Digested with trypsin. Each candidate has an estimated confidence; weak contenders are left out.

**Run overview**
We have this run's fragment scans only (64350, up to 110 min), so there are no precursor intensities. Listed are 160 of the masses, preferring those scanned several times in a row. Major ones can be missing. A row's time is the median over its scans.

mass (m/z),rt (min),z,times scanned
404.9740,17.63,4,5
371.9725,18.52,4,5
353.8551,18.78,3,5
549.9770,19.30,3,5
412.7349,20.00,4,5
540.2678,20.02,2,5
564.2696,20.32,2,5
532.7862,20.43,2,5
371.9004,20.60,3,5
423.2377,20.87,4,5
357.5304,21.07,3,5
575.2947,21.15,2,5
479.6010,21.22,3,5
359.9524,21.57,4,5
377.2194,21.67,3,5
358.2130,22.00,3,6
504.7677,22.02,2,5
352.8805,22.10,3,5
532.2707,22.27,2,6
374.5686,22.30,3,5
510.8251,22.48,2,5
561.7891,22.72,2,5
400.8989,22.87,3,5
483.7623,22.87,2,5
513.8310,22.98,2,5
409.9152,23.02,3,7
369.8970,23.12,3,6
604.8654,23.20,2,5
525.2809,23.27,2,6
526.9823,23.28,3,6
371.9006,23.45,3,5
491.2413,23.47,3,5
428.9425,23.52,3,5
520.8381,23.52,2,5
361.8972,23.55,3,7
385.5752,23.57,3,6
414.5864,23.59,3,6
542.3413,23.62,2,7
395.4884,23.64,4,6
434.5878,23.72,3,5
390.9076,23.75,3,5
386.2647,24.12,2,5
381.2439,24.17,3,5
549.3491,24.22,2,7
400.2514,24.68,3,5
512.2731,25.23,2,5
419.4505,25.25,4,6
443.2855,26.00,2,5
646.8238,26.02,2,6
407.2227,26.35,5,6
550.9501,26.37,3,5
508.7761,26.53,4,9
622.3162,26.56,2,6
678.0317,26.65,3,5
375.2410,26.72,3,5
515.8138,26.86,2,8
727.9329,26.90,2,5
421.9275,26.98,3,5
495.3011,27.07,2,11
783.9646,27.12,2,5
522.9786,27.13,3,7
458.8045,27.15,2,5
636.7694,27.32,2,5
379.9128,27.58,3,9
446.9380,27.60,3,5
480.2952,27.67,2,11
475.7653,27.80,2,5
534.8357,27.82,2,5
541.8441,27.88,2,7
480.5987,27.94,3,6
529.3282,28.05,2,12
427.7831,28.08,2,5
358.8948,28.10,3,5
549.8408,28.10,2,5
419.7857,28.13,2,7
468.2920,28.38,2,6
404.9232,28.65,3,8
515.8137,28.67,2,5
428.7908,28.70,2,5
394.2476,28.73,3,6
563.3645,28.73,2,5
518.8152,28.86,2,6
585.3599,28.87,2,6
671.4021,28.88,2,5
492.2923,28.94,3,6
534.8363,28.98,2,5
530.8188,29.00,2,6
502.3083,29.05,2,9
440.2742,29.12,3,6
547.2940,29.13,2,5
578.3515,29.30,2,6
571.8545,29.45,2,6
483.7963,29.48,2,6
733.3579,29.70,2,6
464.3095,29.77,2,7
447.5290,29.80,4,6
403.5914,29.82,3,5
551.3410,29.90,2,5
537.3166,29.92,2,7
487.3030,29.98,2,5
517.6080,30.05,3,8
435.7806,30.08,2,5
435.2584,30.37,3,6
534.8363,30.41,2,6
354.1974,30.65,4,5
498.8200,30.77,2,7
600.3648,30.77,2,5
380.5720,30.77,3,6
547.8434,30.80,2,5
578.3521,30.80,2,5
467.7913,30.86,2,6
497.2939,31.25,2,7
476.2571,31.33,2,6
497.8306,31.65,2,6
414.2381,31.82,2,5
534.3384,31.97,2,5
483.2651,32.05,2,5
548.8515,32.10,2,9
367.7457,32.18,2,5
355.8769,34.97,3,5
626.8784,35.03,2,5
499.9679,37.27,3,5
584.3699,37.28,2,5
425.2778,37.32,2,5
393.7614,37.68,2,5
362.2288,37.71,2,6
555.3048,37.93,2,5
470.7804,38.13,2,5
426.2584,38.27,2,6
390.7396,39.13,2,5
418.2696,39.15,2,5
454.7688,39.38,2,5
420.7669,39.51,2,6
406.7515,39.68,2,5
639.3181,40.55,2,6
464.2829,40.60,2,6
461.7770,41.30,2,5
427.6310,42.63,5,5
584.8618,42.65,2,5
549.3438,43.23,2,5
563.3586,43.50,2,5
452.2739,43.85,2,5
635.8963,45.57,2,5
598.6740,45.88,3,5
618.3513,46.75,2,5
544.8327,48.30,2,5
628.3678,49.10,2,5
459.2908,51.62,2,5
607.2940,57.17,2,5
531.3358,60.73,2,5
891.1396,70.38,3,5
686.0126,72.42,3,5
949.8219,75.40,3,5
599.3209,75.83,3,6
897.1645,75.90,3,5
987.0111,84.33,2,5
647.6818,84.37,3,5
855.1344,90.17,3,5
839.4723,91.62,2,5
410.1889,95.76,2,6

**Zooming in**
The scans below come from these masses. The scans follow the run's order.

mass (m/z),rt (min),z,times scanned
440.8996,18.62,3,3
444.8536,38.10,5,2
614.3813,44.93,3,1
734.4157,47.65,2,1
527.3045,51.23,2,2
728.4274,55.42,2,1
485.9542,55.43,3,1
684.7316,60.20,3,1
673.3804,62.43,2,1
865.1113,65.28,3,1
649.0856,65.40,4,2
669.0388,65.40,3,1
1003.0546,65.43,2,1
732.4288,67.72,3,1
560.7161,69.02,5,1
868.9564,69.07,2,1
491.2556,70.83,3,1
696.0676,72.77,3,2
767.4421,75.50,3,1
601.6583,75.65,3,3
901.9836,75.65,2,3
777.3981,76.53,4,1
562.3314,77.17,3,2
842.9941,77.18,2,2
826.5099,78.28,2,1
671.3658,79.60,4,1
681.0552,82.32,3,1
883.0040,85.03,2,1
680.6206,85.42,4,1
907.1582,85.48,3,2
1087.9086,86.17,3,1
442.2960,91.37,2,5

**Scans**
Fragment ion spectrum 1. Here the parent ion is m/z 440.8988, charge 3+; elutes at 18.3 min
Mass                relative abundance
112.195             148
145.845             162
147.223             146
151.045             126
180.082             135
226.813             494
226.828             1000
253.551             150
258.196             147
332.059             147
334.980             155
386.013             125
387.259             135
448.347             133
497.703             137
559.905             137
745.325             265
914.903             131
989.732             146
Annotation: -
Proposed sequence: unknown

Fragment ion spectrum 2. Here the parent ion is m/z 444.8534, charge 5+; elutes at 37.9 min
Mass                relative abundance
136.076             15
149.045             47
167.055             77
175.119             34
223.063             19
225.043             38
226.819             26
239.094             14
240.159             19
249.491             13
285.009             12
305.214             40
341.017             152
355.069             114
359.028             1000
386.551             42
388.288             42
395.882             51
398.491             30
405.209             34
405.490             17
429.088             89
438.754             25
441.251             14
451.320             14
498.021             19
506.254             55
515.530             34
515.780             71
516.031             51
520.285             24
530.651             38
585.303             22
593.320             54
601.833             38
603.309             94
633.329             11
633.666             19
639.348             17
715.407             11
Annotation: 175.12 y1 +R, 405.21 y3 +TE, 506.25 y4 +T, 603.31 y5 +P, 249.49 b3(3+) +[TMTpro]-RRE, 593.32 b6(2+) +FYE, 395.88 b6(3+), 585.30 y5-H2O, 438.75 b4-NH3(2+), 520.29 b5-NH3(2+), 441.25 precursor-H2O(5+), 136.08 imm. Y, 305.21 cleaved tag
Proposed sequence: [TMTpro]-RREFYEK[TMTpro]PTTER
Confidence: 99%

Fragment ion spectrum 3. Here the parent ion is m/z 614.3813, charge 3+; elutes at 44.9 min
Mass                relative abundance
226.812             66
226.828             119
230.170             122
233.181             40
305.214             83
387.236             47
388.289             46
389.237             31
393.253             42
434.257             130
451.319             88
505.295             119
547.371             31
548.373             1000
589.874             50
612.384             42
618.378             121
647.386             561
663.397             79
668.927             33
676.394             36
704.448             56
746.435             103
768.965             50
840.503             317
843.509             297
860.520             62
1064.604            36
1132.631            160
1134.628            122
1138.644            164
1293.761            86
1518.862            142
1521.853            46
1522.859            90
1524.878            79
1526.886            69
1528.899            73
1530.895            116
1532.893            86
Annotation: 451.32 y1 +K[TMTpro], 548.37 y2 +P, 663.40 y3 +D, 612.38 y5(2+) +QK[TMTpro], 668.93 y6(2+) +I, 704.45 y7(2+) +A, 434.26 b1 +[TMTpro]-E, 505.30 b2 +A, 618.38 b3 +I, 746.44 b4 +Q, 589.87 b5(2+) +K[TMTpro], 1293.76 b6 +D, 647.39 b6(2+), 676.39 internal-QK[TMTpro]D, 305.21 cleaved tag
Proposed sequence: [TMTpro]-EAIQK[TMTpro]DPK[TMTpro]
Confidence: 99%

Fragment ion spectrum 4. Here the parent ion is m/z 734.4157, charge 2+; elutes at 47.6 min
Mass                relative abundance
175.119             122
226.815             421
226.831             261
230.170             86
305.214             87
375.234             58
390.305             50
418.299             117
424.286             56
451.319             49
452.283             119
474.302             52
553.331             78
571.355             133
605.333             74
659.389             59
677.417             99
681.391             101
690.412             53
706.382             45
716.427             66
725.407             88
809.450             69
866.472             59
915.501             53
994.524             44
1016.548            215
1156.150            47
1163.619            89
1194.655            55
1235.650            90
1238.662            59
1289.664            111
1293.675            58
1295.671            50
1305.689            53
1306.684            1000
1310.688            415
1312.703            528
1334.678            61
Annotation: 175.12 y1 +R, 375.23 y3 +TV, 474.30 y4 +V, 659.39 y6 +GQ, 915.50 y8 +QQ, 1016.55 y9 +T, 452.28 b1 +[TMTpro]-F, 553.33 b2 +T, 681.39 b3 +Q, 809.45 b4 +Q, 866.47 b5 +G, 994.52 b6 +Q, 1194.66 b8 +VT, 424.29 a1, 725.41 precursor-H2O(2+), 305.21 cleaved tag
Proposed sequence: [TMTpro]-FTQQGQVTVR
Confidence: 99%

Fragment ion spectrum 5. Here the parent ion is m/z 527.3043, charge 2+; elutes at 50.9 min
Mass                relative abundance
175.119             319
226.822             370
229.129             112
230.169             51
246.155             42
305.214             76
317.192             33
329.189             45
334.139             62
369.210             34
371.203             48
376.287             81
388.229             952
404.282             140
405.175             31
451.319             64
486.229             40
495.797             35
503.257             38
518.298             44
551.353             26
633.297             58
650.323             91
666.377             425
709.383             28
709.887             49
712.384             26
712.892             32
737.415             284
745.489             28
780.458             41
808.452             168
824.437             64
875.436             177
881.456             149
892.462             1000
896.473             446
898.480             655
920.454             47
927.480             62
Annotation: 175.12 y1 +R, 246.16 y2 +A, 317.19 y3 +A, 388.23 y4 +A, 503.26 y5 +D, 650.32 y6 +F, 404.28 b1 +[TMTpro]-V, 551.35 b2 +F, 666.38 b3 +D, 737.42 b4 +A, 808.45 b5 +A, 229.13 y2-NH3, 371.20 y4-NH3, 486.23 y5-NH3, 633.30 y6-NH3, 376.29 a1, 780.46 a5, 518.30 precursor-H2O(2+), 334.14 internal-FDA, 405.18 internal-FDAA, 305.21 cleaved tag
Proposed sequence: [TMTpro]-VFDAAAR
Confidence: 99%

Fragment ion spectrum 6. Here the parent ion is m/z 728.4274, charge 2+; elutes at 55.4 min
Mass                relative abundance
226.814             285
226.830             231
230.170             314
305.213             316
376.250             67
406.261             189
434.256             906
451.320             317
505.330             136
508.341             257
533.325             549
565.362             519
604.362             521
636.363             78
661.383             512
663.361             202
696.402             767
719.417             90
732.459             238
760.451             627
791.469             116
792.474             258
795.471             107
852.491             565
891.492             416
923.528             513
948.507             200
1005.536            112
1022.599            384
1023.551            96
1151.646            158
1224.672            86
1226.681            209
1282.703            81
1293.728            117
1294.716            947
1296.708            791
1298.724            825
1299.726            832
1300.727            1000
Annotation: 451.32 y1 +K[TMTpro], 508.34 y2 +G, 565.36 y3 +G, 696.40 y4 +M, 795.47 y5 +V, 852.49 y6 +G, 923.53 y7 +A, 1022.60 y8 +V, 434.26 b1 +[TMTpro]-E, 533.33 b2 +V, 604.36 b3 +A, 661.38 b4 +G, 760.45 b5 +V, 891.49 b6 +M, 948.51 b7 +G, 1005.54 b8 +G, 406.26 a1, 505.33 a2, 732.46 a5, 719.42 precursor-H2O(2+), 305.21 cleaved tag
Proposed sequence: [TMTpro]-EVAGVMGGK[TMTpro]
Confidence: 99%

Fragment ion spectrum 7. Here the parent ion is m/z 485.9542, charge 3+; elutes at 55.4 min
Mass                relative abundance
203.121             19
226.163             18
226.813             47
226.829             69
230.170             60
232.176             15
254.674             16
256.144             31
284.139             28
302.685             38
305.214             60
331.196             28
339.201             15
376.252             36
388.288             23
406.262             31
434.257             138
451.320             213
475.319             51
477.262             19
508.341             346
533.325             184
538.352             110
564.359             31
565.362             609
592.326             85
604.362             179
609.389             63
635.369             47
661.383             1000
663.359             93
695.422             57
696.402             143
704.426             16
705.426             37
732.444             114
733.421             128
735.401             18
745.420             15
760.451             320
Same neutral mass as scan 6, at another charge and at about the same time. Shared peaks include scan 6's b2, b3, b4, b5, y1, y2, y3 and y4.
Annotation: 451.32 y1 +K[TMTpro], 226.16 y1(2+), 508.34 y2 +G, 254.67 y2(2+), 565.36 y3 +G, 696.40 y4 +M, 434.26 b1 +[TMTpro]-E, 533.33 b2 +V, 604.36 b3 +A, 661.38 b4 +G, 760.45 b5 +V, 406.26 a1, 305.21 cleaved tag
Proposed sequence: [TMTpro]-EVAGVMGGK[TMTpro]
Confidence: 99%

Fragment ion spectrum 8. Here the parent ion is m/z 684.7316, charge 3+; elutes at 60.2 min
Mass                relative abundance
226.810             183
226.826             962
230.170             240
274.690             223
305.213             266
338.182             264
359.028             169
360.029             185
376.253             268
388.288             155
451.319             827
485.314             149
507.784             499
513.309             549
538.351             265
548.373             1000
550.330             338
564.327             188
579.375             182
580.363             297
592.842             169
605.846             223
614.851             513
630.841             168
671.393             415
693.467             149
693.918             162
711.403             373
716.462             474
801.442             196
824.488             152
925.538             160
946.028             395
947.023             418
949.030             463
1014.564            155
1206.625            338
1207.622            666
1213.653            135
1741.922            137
Annotation: 451.32 y1 +K[TMTpro], 580.36 y2 +E, 711.40 y3 +M, 824.49 y4 +L, 925.54 y5 +T, 1014.56 b6, 507.78 b6(2+), 564.33 b7(2+) +I, 614.85 b8(2+) +T, 671.39 b9(2+) +L, 801.44 b11(2+) +ME, 605.85 b8-H2O(2+), 305.21 cleaved tag
Proposed sequence: [TMTpro]-VRENPNITLMEK[TMTpro]
Confidence: 99%

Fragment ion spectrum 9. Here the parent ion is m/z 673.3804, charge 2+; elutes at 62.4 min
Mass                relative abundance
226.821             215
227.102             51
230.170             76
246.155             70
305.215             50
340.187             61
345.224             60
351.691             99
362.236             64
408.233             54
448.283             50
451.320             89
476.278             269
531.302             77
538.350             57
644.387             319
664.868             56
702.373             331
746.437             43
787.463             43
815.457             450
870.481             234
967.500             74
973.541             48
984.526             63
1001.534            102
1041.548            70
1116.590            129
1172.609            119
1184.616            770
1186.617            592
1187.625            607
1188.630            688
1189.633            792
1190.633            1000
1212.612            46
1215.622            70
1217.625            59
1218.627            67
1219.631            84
Annotation: 246.16 y2 +AR, 345.22 y3 +V, 531.30 y4 +W, 644.39 y5 +L, 870.48 y7 +PE, 984.53 y8 +N, 362.24 b1 +[TMTpro]-G, 476.28 b2 +N, 702.37 b4 +PE, 815.46 b5 +L, 1001.53 b6 +W, 967.50 y8-NH3, 448.28 a2, 787.46 a5, 973.54 a6, 664.87 precursor-NH3(2+), 340.19 internal-PEL, 305.22 cleaved tag
Proposed sequence: [TMTpro]-GNPELWVAR
Confidence: 99%

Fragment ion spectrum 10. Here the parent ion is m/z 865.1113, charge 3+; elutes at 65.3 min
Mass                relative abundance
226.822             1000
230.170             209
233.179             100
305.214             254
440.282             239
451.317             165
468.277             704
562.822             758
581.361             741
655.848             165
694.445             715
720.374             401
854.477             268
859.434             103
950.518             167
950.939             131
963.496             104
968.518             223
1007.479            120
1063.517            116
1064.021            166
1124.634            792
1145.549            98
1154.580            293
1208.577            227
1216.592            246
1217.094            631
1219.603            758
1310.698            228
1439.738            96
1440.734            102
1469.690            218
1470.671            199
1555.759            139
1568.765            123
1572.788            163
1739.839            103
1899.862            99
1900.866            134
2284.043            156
Annotation: 1124.63 y7, 562.82 y7(2+), 1310.70 y9 +GE, 655.85 y9(2+), 1439.74 y10 +E, 720.37 y10(2+), 1739.84 y13 +NAD, 1899.86 y14 +C[Carbamidomethyl], 1063.52 y16(2+) +LL, 468.28 b1 +[TMTpro]-Y, 581.36 b2 +L, 694.45 b3 +L, 854.48 b4 +C[Carbamidomethyl], 968.52 b5 +N, 1154.58 b7 +AD, 1469.69 b10 +EGE, 440.28 a1, 859.43 precursor-NH3(3+), 950.52 internal-PGTFK[TMTpro]D, 305.21 cleaved tag, 1064.02 y16(2+) 13C, 1440.73 y10 13C, 1900.87 y14 13C
Proposed sequence: [TMTpro]-YLLC[Carbamidomethyl]NADEGEPGTFK[TMTpro]DR
Confidence: 99%

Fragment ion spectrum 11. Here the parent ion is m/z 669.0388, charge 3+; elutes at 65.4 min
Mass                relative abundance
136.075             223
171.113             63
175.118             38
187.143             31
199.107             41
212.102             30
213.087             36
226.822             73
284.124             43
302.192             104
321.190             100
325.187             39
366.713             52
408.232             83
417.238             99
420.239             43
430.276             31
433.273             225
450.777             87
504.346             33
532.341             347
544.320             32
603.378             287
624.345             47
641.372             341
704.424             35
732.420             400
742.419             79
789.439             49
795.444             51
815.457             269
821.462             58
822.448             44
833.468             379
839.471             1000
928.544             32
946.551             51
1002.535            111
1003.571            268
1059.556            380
Annotation: 175.12 y1 +R, 430.28 y4 +LAA, 544.32 y5 +N, 641.37 y6 +P, 321.19 y6(2+), 742.42 y7 +T, 839.47 y8 +P, 420.24 y8(2+), 1002.54 y9 +Y, 1059.56 y10 +G, 433.27 b1 +[TMTpro]-Q, 532.34 b2 +V, 603.38 b3 +A, 732.42 b4 +E, 833.47 b5 +T, 946.55 b6 +I, 1003.57 b7 +G, 624.35 y6-NH3, 821.46 y8-H2O, 822.45 y8-NH3, 815.46 b5-H2O, 928.54 b6-H2O, 504.35 a2, 704.42 a4, 171.11 internal-VA, 199.11 internal-PT, 212.10 internal-PN, 325.19 internal-PNL, 136.08 imm. Y
Proposed sequence: [TMTpro]-QVAETIGYPTPNLAAR
Confidence: 99%

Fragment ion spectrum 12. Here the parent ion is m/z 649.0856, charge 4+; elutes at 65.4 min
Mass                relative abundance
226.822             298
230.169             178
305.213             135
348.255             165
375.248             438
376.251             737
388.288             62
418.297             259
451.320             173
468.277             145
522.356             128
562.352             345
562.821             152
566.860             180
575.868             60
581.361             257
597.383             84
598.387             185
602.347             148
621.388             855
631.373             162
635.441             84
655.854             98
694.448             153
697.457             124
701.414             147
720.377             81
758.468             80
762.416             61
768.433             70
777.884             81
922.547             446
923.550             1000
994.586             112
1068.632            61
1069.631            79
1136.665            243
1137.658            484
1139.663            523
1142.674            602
Same neutral mass as scan 10, in a different charge state and at about the same time. Shared peaks include that scan's b1, b2, b3, y7(2+), y9(2+) and y10(2+).
Annotation: 562.82 y7(2+), 655.85 y9(2+) +GE, 720.38 y10(2+) +E, 777.88 y11(2+) +D, 468.28 b1 +[TMTpro]-Y, 581.36 b2 +L, 694.45 b3 +L, 305.21 cleaved tag
Proposed sequence: [TMTpro]-YLLC[Carbamidomethyl]NADEGEPGTFK[TMTpro]DR
Confidence: 90%

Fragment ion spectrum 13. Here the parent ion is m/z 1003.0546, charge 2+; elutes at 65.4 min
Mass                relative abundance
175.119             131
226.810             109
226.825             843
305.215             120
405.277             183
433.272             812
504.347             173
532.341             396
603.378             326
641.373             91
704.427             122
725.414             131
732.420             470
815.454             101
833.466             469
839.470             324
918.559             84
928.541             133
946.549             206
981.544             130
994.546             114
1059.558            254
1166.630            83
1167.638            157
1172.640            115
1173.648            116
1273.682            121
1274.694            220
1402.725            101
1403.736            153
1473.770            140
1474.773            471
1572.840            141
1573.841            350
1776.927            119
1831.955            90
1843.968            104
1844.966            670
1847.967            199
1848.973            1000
The same neutral mass as scan 11, at another charge and at about the same time. Shared peaks include that scan's b3, b4, b5, b6, y1, y6, y8 and y10.
Annotation: 175.12 y1 +R, 641.37 y6, 839.47 y8 +PT, 1059.56 y10 +GY, 1172.64 y11 +I, 1273.68 y12 +T, 1402.73 y13 +E, 1473.77 y14 +A, 1572.84 y15 +V, 433.27 b1 +[TMTpro]-Q, 532.34 b2 +V, 603.38 b3 +A, 732.42 b4 +E, 833.47 b5 +T, 946.55 b6 +I, 1166.63 b8 +GY, 815.45 b5-H2O, 928.54 b6-H2O, 405.28 a1, 504.35 a2, 704.43 a4, 918.56 a6, 994.55 precursor-NH3(2+), 305.22 cleaved tag, 1173.65 y11 13C, 1403.74 y13 13C
Proposed sequence: [TMTpro]-QVAETIGYPTPNLAAR
Confidence: 99%

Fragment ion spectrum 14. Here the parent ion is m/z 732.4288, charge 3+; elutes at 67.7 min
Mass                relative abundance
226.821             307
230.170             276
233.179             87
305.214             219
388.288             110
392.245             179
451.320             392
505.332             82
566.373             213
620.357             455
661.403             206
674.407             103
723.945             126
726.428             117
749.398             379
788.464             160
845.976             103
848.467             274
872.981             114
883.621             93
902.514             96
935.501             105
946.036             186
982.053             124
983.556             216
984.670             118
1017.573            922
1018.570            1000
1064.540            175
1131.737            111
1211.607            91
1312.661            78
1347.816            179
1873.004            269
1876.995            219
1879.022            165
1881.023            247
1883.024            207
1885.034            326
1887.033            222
Annotation: 451.32 y1 +K[TMTpro], 883.62 y2 +K[TMTpro], 984.67 y3 +T, 1131.74 y4 +F, 566.37 y4(2+), 1347.82 y6 +SE, 674.41 y6(2+), 723.95 y7(2+) +V, 788.46 y8(2+) +E, 845.98 y9(2+) +D, 902.51 y10(2+) +L, 392.25 b1 +[TMTpro]-S, 505.33 b2 +L, 620.36 b3 +D, 749.40 b4 +E, 848.47 b5 +V, 935.50 b6 +S, 1064.54 b7 +E, 1211.61 b8 +F, 1312.66 b9 +T, 872.98 b10(2+) +K[TMTpro], 726.43 precursor-H2O(3+), 305.21 cleaved tag
Proposed sequence: [TMTpro]-SLDEVSEFTK[TMTpro]K[TMTpro]
Confidence: 99%

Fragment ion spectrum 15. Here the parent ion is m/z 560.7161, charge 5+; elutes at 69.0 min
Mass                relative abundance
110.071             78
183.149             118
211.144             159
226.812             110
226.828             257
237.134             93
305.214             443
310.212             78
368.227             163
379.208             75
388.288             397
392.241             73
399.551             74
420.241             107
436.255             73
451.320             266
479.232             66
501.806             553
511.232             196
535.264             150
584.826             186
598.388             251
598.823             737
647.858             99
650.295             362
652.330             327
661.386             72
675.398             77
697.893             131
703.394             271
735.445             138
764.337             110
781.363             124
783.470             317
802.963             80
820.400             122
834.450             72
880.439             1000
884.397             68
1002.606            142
Annotation: 451.32 y1 +K[TMTpro], 598.39 y2 +F, 735.45 y3 +H, 368.23 y3(2+), 1002.61 y6 +PGL, 501.81 y6(2+), 647.86 y8(2+) +YE, 420.24 b1 +[TMTpro]-D, 535.26 b2 +D, 650.30 b3 +D, 764.34 b4 +N, 598.82 b5(2+) +K[TMTpro], 310.21 internal-PLV, 110.07 imm. H, 305.21 cleaved tag
Proposed sequence: [TMTpro]-DDDNK[TMTpro]PLVYEPGLHFK[TMTpro]
Confidence: 99%

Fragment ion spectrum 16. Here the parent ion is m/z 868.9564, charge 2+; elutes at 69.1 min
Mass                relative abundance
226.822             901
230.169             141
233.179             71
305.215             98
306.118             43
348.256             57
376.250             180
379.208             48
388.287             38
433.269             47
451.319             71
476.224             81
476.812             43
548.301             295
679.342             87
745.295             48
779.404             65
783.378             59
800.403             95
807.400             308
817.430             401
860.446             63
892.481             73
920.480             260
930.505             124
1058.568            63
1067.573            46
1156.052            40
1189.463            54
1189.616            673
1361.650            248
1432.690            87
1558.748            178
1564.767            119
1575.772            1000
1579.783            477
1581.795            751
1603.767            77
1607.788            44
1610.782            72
Annotation: 379.21 y3 +GFR, 817.43 y7, 930.51 y8 +L, 1058.57 y9 +Q, 1189.62 y10 +M, 1361.65 y12 +GD, 376.25 b1 +[TMTpro]-A, 433.27 b2 +G, 548.30 b3 +D, 679.34 b4 +M, 807.40 b5 +Q, 920.48 b6 +L, 476.22 y4-NH3, 800.40 y7-NH3, 348.26 a1, 779.40 a5, 892.48 a6, 860.45 precursor-NH3(2+), 305.22 cleaved tag
Proposed sequence: [TMTpro]-AGDMQLPQVNGFR
Confidence: 99%

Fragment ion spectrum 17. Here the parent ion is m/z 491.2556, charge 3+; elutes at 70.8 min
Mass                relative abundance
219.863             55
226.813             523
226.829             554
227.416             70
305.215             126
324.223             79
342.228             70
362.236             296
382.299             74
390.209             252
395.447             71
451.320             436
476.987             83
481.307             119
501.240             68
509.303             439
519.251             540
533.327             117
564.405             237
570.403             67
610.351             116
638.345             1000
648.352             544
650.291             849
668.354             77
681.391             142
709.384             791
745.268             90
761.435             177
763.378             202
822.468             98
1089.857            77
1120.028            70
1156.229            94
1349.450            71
Annotation: 390.21 y3 +NTR, 519.25 y4 +E, 650.29 y5 +M, 763.38 y6 +L, 362.24 b1 +[TMTpro]-G, 509.30 b2 +F, 638.35 b3 +E, 709.38 b4 +A, 822.47 b5 +L, 501.24 y4-H2O, 481.31 a2, 610.35 a3, 681.39 a4, 305.22 cleaved tag
Proposed sequence: [TMTpro]-GFEALMENTR
Confidence: 99%

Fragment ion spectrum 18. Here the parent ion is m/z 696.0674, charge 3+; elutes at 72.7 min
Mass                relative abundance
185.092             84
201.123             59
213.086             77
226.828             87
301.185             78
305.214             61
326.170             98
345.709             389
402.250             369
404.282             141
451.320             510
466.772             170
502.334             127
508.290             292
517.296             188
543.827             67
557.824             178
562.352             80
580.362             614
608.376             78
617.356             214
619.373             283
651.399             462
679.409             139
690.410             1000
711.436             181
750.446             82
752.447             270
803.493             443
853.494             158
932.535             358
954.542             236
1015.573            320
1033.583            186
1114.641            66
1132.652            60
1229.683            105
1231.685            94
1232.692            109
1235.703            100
Annotation: 451.32 y1 +K[TMTpro], 580.36 y2 +E, 651.40 y3 +A, 752.45 y4 +T, 853.49 y5 +T, 954.54 y6 +T, 404.28 b1 +[TMTpro]-V, 619.37 b3 +SQ, 690.41 b4 +A, 803.49 b5 +L, 932.54 b6 +E, 1033.58 b7 +T, 1132.65 b8 +V, 562.35 y2-H2O, 1015.57 b7-H2O, 1114.64 b8-H2O, 201.12 internal-TV, 305.21 cleaved tag
Proposed sequence: [TMTpro]-VSQALETVTTTAEK[TMTpro]
Confidence: 99%

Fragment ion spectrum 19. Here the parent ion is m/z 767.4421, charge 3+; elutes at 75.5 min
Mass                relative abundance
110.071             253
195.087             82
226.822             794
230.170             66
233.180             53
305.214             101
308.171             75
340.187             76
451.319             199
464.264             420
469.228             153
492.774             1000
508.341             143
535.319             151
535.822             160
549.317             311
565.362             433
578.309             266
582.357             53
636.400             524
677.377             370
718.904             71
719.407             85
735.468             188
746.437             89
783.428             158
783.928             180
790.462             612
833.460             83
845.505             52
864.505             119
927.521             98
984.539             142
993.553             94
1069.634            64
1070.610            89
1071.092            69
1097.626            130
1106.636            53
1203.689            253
Annotation: 451.32 y1 +K[TMTpro], 508.34 y2 +G, 565.36 y3 +G, 636.40 y4 +A, 735.47 y5 +V, 864.51 y6 +E, 993.55 y7 +E, 1106.64 y8 +L, 1203.69 y9 +P, 578.31 b3 +[TMTpro]-TGD, 677.38 b4 +V, 790.46 b5 +I, 927.52 b6 +H, 464.26 b6(2+), 984.54 b7 +G, 492.77 b7(2+), 1097.63 b8 +L, 549.32 b8(2+), 718.90 b11(2+) +PLE, 783.43 b12(2+) +E, 1069.63 a8, 195.09 internal-HG, 308.17 internal-IHG, 340.19 internal-PLE, 469.23 internal-PLEE, 110.07 imm. H, 305.21 cleaved tag, 719.41 b11(2+) 13C, 783.93 b12(2+) 13C
Proposed sequence: [TMTpro]-TGDVIHGLPLEEVAGGK[TMTpro]
Confidence: 99%

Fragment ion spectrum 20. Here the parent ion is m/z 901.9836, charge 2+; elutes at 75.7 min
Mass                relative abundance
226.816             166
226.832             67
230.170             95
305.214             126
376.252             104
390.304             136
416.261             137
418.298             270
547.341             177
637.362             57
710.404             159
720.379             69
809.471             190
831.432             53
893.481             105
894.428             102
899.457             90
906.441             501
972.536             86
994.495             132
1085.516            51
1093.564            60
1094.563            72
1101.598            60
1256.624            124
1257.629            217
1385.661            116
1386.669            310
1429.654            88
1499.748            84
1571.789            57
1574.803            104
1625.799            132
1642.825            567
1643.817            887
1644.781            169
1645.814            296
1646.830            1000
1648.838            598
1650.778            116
Annotation: 416.26 y3 +QLR, 831.43 y7, 994.50 y8 +Y, 1093.56 y9 +V, 1256.62 y10 +Y, 1385.66 y11 +E, 418.30 b1 +[TMTpro]-I, 547.34 b2 +E, 710.40 b3 +Y, 809.47 b4 +V, 972.54 b5 +Y, 390.30 a1, 305.21 cleaved tag, 1094.56 y9 13C
Proposed sequence: [TMTpro]-IEYVYQSAEQLR
Confidence: 99%
Apparently also in the isolation window: [TMTpro]-AFNFDGEFNVANR (2+, m/z 902.95): 637.36 b3, 720.38 y6, 899.46 b5, 906.44 y8, 1085.52 b7, 1429.65 y12

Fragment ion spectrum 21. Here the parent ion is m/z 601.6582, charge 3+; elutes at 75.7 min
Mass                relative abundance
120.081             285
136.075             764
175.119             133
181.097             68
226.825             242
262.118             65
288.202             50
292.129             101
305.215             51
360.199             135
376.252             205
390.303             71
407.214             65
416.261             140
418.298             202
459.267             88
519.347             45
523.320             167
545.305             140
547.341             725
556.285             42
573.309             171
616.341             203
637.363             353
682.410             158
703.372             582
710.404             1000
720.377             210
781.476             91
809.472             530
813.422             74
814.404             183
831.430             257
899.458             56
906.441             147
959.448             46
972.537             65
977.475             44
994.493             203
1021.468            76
The same neutral mass as scan 20, in a different charge state and at about the same time. Recurring here: scan 20's b1, b2, b3, b4, b5, y3, y7 and y8.
Annotation: 175.12 y1 +R, 288.20 y2 +L, 416.26 y3 +Q, 545.31 y4 +E, 616.34 y5 +A, 703.37 y6 +S, 831.43 y7 +Q, 994.49 y8 +Y, 418.30 b1 +[TMTpro]-I, 547.34 b2 +E, 710.40 b3 +Y, 809.47 b4 +V, 972.54 b5 +Y, 813.42 y7-H2O, 814.40 y7-NH3, 407.21 y7-H2O(2+), 977.48 y8-NH3, 390.30 a1, 519.35 a2, 682.41 a3, 781.48 a4, 292.13 internal-YQ, 136.08 imm. Y, 305.22 cleaved tag
Proposed sequence: [TMTpro]-IEYVYQSAEQLR
Confidence: 99%
Apparently also in the isolation window: [TMTpro]-AFNFDGEFNVANR (3+, m/z 602.30): 360.20 y3, 459.27 y4, 523.32 b2, 573.31 y5, 637.36 b3, 720.38 y6, 899.46 b5, 906.44 y8, 1021.47 y9

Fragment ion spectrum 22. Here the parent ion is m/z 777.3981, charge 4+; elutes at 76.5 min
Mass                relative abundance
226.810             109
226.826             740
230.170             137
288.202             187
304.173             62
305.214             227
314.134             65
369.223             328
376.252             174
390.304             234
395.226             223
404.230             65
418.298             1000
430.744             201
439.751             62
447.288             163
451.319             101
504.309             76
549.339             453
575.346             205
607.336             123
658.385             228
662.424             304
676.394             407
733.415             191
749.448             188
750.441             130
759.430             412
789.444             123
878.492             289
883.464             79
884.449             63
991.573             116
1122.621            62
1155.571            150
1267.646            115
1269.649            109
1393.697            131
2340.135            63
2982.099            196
Annotation: 369.22 y3 +PPR, 883.46 y8, 1155.57 y11 +SNA, 607.34 b3 +[TMTpro]-NST, 878.49 b6 +LSA, 991.57 b7 +L, 1122.62 b8 +M, 789.44 b5-H2O, 305.21 cleaved tag
Proposed sequence: [TMTpro]-NSTLSALMPSETSSQISNATNGIEPPR
Confidence: 90%

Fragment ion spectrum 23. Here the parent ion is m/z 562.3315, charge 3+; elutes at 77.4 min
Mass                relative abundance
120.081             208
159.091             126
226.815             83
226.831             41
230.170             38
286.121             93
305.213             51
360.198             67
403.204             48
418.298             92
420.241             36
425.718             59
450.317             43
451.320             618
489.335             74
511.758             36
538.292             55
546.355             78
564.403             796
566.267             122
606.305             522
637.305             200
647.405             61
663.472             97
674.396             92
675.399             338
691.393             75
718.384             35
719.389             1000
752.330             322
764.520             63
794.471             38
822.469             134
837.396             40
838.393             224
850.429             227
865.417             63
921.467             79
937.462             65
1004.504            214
Annotation: 451.32 y1 +K[TMTpro], 564.40 y2 +L, 663.47 y3 +V, 764.52 y4 +T, 420.24 b1 +[TMTpro]-D, 606.31 b3 +GE, 719.39 b4 +L, 850.43 b5 +M, 921.47 b6 +A, 1004.50 b7-H2O, 691.39 a4, 305.21 cleaved tag
Proposed sequence: [TMTpro]-DGELMATVLK[TMTpro]
Confidence: 99%
Apparently also in the isolation window: [TMTpro]-LAGEFLDAYNNR (3+, m/z 562.96): 403.20 y3, 489.34 b2, 546.36 b3, 566.27 y4, 637.31 y5, 675.40 b4, 752.33 y6, 822.47 b5, 865.42 y7

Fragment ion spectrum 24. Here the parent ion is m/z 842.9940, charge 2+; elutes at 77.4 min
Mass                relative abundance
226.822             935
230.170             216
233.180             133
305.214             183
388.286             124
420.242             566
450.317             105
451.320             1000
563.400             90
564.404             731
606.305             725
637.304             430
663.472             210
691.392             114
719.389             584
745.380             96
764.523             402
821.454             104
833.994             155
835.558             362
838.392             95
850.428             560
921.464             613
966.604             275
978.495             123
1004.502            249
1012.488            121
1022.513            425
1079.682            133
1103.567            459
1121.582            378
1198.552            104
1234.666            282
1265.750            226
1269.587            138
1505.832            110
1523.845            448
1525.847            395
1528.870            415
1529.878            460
Same neutral mass as scan 23, in a different charge state and at about the same time. Recurring here: scan 23's b3, b4, b5, b6, y1, y2, y3 and y4.
Annotation: 451.32 y1 +K[TMTpro], 564.40 y2 +L, 663.47 y3 +V, 764.52 y4 +T, 835.56 y5 +A, 966.60 y6 +M, 1079.68 y7 +L, 1265.75 y9 +GE, 420.24 b1 +[TMTpro]-D, 606.31 b3 +GE, 719.39 b4 +L, 850.43 b5 +M, 921.46 b6 +A, 1022.51 b7 +T, 1121.58 b8 +V, 1234.67 b9 +L, 1004.50 b7-H2O, 1103.57 b8-H2O, 691.39 a4, 833.99 precursor-H2O(2+), 305.21 cleaved tag
Proposed sequence: [TMTpro]-DGELMATVLK[TMTpro]
Confidence: 99%
Apparently also in the isolation window: [TMTpro]-LAGEFLDAYNNR (2+, m/z 843.94): 637.30 y5, 1012.49 y8, 1198.55 y10, 1269.59 y11

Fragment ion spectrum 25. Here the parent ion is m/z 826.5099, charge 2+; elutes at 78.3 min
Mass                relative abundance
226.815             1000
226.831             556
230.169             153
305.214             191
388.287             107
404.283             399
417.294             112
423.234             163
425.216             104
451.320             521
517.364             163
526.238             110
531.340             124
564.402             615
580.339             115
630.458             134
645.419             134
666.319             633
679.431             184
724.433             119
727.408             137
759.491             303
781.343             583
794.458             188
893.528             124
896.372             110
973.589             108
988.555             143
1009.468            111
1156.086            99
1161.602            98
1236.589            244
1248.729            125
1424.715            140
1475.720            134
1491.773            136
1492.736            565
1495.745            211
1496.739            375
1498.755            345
Annotation: 451.32 y1 +K[TMTpro], 564.40 y2 +L, 679.43 y3 +D, 794.46 y4 +N[Deamidated], 893.53 y5 +V, 1248.73 y8 +ILE, 404.28 b1 +[TMTpro]-V, 517.36 b2 +I, 630.46 b3 +L, 759.49 b4 +E, 973.59 b6 +VN[Deamidated], 305.21 cleaved tag
Proposed sequence: [TMTpro]-VILEVN[Deamidated]DLK[TMTpro]
Confidence: 99%

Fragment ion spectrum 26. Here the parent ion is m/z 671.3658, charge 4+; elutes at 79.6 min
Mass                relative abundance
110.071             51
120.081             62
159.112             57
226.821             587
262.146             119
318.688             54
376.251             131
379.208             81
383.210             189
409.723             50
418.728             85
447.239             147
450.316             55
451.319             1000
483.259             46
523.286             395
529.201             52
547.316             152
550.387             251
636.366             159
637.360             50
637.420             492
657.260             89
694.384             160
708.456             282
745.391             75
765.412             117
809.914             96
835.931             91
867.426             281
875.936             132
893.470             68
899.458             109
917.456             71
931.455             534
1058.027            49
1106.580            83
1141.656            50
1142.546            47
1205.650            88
Annotation: 451.32 y1 +K[TMTpro], 550.39 y2 +V, 637.42 y3 +S, 708.46 y4 +A, 376.25 b1 +[TMTpro]-A, 523.29 b2 +M[Oxidation], 636.37 b3 +I, 765.41 b4 +E, 893.47 b6 +AG, 1106.58 b9 +AAA, 1205.65 b10 +V, 745.39 b12(2+) +HF, 809.91 b13(2+) +E, 867.43 b14(2+) +D, 931.46 b15(2+) +Q, 1141.66 b10-CH4SO, 1058.03 b18-H2O(2+), 379.21 internal-AAVH, 529.20 internal-HFED, 110.07 imm. H, 120.08 imm. F
Proposed sequence: [TMTpro]-AM[Oxidation]IEAGAAAVHFEDQLASVK[TMTpro]
Confidence: 95%
Not ruled out: [TMTpro]-SMIEAGAAAVHFEDQLASVK[TMTpro] (5%)
Different peptides fit this precursor.

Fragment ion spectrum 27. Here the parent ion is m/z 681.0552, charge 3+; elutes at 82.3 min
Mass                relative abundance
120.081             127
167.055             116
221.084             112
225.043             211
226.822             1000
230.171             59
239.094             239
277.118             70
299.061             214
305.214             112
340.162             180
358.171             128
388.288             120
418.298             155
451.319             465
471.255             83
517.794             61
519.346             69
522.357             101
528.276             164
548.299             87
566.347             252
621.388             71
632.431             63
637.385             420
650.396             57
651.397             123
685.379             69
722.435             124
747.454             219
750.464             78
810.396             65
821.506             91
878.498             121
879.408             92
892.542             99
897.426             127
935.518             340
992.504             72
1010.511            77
Annotation: 451.32 y1 +K[TMTpro], 566.35 y2 +D, 637.39 y3 +A, 750.46 y4 +I, 821.51 y5 +A, 418.30 b1 +[TMTpro]-I, 519.35 b2 +T, 632.43 b3 +L, 747.45 b4 +N[Deamidated], 878.50 b5 +M, 935.52 b6 +G, 305.21 cleaved tag
Proposed sequence: [TMTpro]-ITLN[Deamidated]MGVGEAIADK[TMTpro]
Confidence: 99%

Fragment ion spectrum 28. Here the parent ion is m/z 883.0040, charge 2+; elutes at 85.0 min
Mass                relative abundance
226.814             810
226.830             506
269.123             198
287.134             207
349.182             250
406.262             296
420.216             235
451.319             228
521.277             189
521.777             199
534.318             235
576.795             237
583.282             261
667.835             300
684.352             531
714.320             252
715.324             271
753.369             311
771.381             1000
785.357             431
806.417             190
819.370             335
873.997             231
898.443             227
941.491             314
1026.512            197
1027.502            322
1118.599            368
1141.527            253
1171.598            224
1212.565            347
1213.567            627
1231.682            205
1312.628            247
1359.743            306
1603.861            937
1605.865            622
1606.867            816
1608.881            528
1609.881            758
Annotation: 1118.60 y10, 1231.68 y11 +L, 1359.74 y12 +Q, 406.26 b1 +[TMTpro]-T, 534.32 b2 +Q, 287.13 y2-NH3, 874.00 precursor-H2O(2+)
Proposed sequence: [TMTpro]-TQLSTEVTALLER
Confidence: 90%
Apparently also in the isolation window: [TMTpro]-YTDSIGTQYVADQLAMYASSR (3+, m/z 882.10): 349.18 y3, 420.22 y4, 583.28 y5, 684.35 b3, 714.32 y6, 771.38 b4, 785.36 y7, 898.44 y8, 941.49 b6, 1141.53 y10, 1212.57 y11

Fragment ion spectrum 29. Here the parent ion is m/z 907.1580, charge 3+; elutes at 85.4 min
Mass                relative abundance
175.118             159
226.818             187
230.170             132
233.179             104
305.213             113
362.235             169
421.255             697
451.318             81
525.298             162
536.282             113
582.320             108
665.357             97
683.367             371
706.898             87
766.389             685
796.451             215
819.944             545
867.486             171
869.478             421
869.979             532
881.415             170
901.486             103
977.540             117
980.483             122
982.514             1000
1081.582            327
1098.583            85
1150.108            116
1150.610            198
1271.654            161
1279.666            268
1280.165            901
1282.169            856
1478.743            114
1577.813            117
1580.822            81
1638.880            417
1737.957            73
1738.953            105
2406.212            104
Annotation: 175.12 y1 +R, 421.26 y3 +VF, 536.28 y4 +D, 766.39 y6 +MV, 881.42 y7 +D, 980.48 y8 +V, 706.90 y9(2+) +K[TMTpro], 1638.88 y11 +PE, 819.94 y11(2+), 1737.96 y12 +V, 869.48 y12(2+), 362.24 b1 +[TMTpro]-G, 525.30 b2 +Y, 582.32 b3 +G, 683.37 b4 +T, 796.45 b5 +L, 867.49 b6 +A, 982.51 b7 +D, 1081.58 b8 +V, 977.54 b13(2+), 1150.11 b16(2+) +MVD, 665.36 b4-H2O, 901.49 precursor-NH3(3+), 305.21 cleaved tag, 869.98 y12(2+) 13C, 1150.61 b16(2+) 13C, 1738.95 y12 13C
Proposed sequence: [TMTpro]-GYGTLADVPEK[TMTpro]VDMVDVFR
Confidence: 99%

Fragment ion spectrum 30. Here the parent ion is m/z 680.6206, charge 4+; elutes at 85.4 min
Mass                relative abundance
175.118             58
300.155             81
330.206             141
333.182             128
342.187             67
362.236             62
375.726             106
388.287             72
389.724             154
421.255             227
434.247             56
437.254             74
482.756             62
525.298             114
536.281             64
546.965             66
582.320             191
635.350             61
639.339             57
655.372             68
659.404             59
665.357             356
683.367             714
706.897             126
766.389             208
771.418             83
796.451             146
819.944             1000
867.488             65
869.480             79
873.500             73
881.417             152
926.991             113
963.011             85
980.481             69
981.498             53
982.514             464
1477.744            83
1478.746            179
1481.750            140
Same neutral mass as scan 29, in a different charge state and at about the same time. Shared peaks include that scan's y3, y4, y6, y7, y8, y9(2+), y11(2+) and y12(2+).
Annotation: 175.12 y1 +R, 421.26 y3 +VF, 536.28 y4 +D, 635.35 y5 +V, 766.39 y6 +M, 881.42 y7 +D, 980.48 y8 +V, 706.90 y9(2+) +K[TMTpro], 771.42 y10(2+) +E, 819.94 y11(2+) +P, 546.97 y11(3+), 869.48 y12(2+) +V, 926.99 y13(2+) +D, 362.24 b1 +[TMTpro]-G, 525.30 b2 +Y, 582.32 b3 +G, 683.37 b4 +T, 796.45 b5 +L, 867.49 b6 +A, 982.51 b7 +D, 665.36 b4-H2O, 655.37 a4, 300.16 internal-LAD, 659.40 internal-PEK[TMTpro], 873.50 internal-PEK[TMTpro]VD
Proposed sequence: [TMTpro]-GYGTLADVPEK[TMTpro]VDMVDVFR
Confidence: 99%

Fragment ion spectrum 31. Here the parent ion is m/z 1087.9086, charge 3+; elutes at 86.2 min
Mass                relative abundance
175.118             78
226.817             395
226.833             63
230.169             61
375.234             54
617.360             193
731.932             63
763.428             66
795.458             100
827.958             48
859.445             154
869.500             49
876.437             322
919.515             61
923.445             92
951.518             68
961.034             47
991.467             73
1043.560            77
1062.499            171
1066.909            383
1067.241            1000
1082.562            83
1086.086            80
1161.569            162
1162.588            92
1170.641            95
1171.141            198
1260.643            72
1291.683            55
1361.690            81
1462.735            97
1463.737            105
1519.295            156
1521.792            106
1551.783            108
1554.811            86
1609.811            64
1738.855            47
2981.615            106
Annotation: 175.12 y1 +R, 375.23 y3 +SI, 617.36 y5 +IE, 876.44 y8 +SGD, 991.47 y9 +D, 1062.50 y10 +A, 1161.57 y11 +V, 1260.64 y12 +V, 1361.69 y13 +T, 1462.74 y14 +T, 1609.81 y15 +F, 1170.64 y19(2+), 1171.14 y19(2+) 13C, 1463.74 y14 13C
Proposed sequence: [TMTpro]-M[Oxidation]NQLDGIK[TMTpro]QFTTVVADSGDIESIR
Confidence: 99%

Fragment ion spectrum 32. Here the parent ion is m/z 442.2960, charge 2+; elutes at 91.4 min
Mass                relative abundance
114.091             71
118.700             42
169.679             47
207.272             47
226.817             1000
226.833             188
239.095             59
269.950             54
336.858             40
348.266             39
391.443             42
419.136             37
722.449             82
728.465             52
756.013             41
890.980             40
Annotation: -
Proposed sequence: not identified

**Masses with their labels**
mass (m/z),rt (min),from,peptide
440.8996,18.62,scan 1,unknown
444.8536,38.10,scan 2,[TMTpro]-RREFYEK[TMTpro]PTTER
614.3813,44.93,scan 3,[TMTpro]-EAIQK[TMTpro]DPK[TMTpro]
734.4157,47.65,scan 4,[TMTpro]-FTQQGQVTVR
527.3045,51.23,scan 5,[TMTpro]-VFDAAAR
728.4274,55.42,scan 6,[TMTpro]-EVAGVMGGK[TMTpro]
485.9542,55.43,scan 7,[TMTpro]-EVAGVMGGK[TMTpro]
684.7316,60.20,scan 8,[TMTpro]-VRENPNITLMEK[TMTpro]
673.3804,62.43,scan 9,[TMTpro]-GNPELWVAR
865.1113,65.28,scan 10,[TMTpro]-YLLC[Carbamidomethyl]NADEGEPGTFK[TMTpro]DR
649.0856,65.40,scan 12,[TMTpro]-YLLC[Carbamidomethyl]NADEGEPGTFK[TMTpro]DR
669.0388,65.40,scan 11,[TMTpro]-QVAETIGYPTPNLAAR
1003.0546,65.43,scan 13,[TMTpro]-QVAETIGYPTPNLAAR
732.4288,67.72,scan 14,[TMTpro]-SLDEVSEFTK[TMTpro]K[TMTpro]
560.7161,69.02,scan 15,[TMTpro]-DDDNK[TMTpro]PLVYEPGLHFK[TMTpro]
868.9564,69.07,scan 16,[TMTpro]-AGDMQLPQVNGFR
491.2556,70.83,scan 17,[TMTpro]-GFEALMENTR
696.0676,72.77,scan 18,[TMTpro]-VSQALETVTTTAEK[TMTpro]
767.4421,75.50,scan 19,[TMTpro]-TGDVIHGLPLEEVAGGK[TMTpro]
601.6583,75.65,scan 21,[TMTpro]-IEYVYQSAEQLR
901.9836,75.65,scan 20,[TMTpro]-IEYVYQSAEQLR
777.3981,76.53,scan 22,[TMTpro]-NSTLSALMPSETSSQISNATNGIEPPR
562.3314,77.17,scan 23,[TMTpro]-DGELMATVLK[TMTpro]
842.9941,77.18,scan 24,[TMTpro]-DGELMATVLK[TMTpro]
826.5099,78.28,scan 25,[TMTpro]-VILEVN[Deamidated]DLK[TMTpro]
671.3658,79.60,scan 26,[TMTpro]-AM[Oxidation]IEAGAAAVHFEDQLASVK[TMTpro]
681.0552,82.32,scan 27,[TMTpro]-ITLN[Deamidated]MGVGEAIADK[TMTpro]
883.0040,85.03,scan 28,[TMTpro]-TQLSTEVTALLER
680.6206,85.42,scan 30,[TMTpro]-GYGTLADVPEK[TMTpro]VDMVDVFR
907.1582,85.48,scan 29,[TMTpro]-GYGTLADVPEK[TMTpro]VDMVDVFR
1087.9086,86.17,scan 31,[TMTpro]-M[Oxidation]NQLDGIK[TMTpro]QFTTVVADSGDIESIR
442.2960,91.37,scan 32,unknown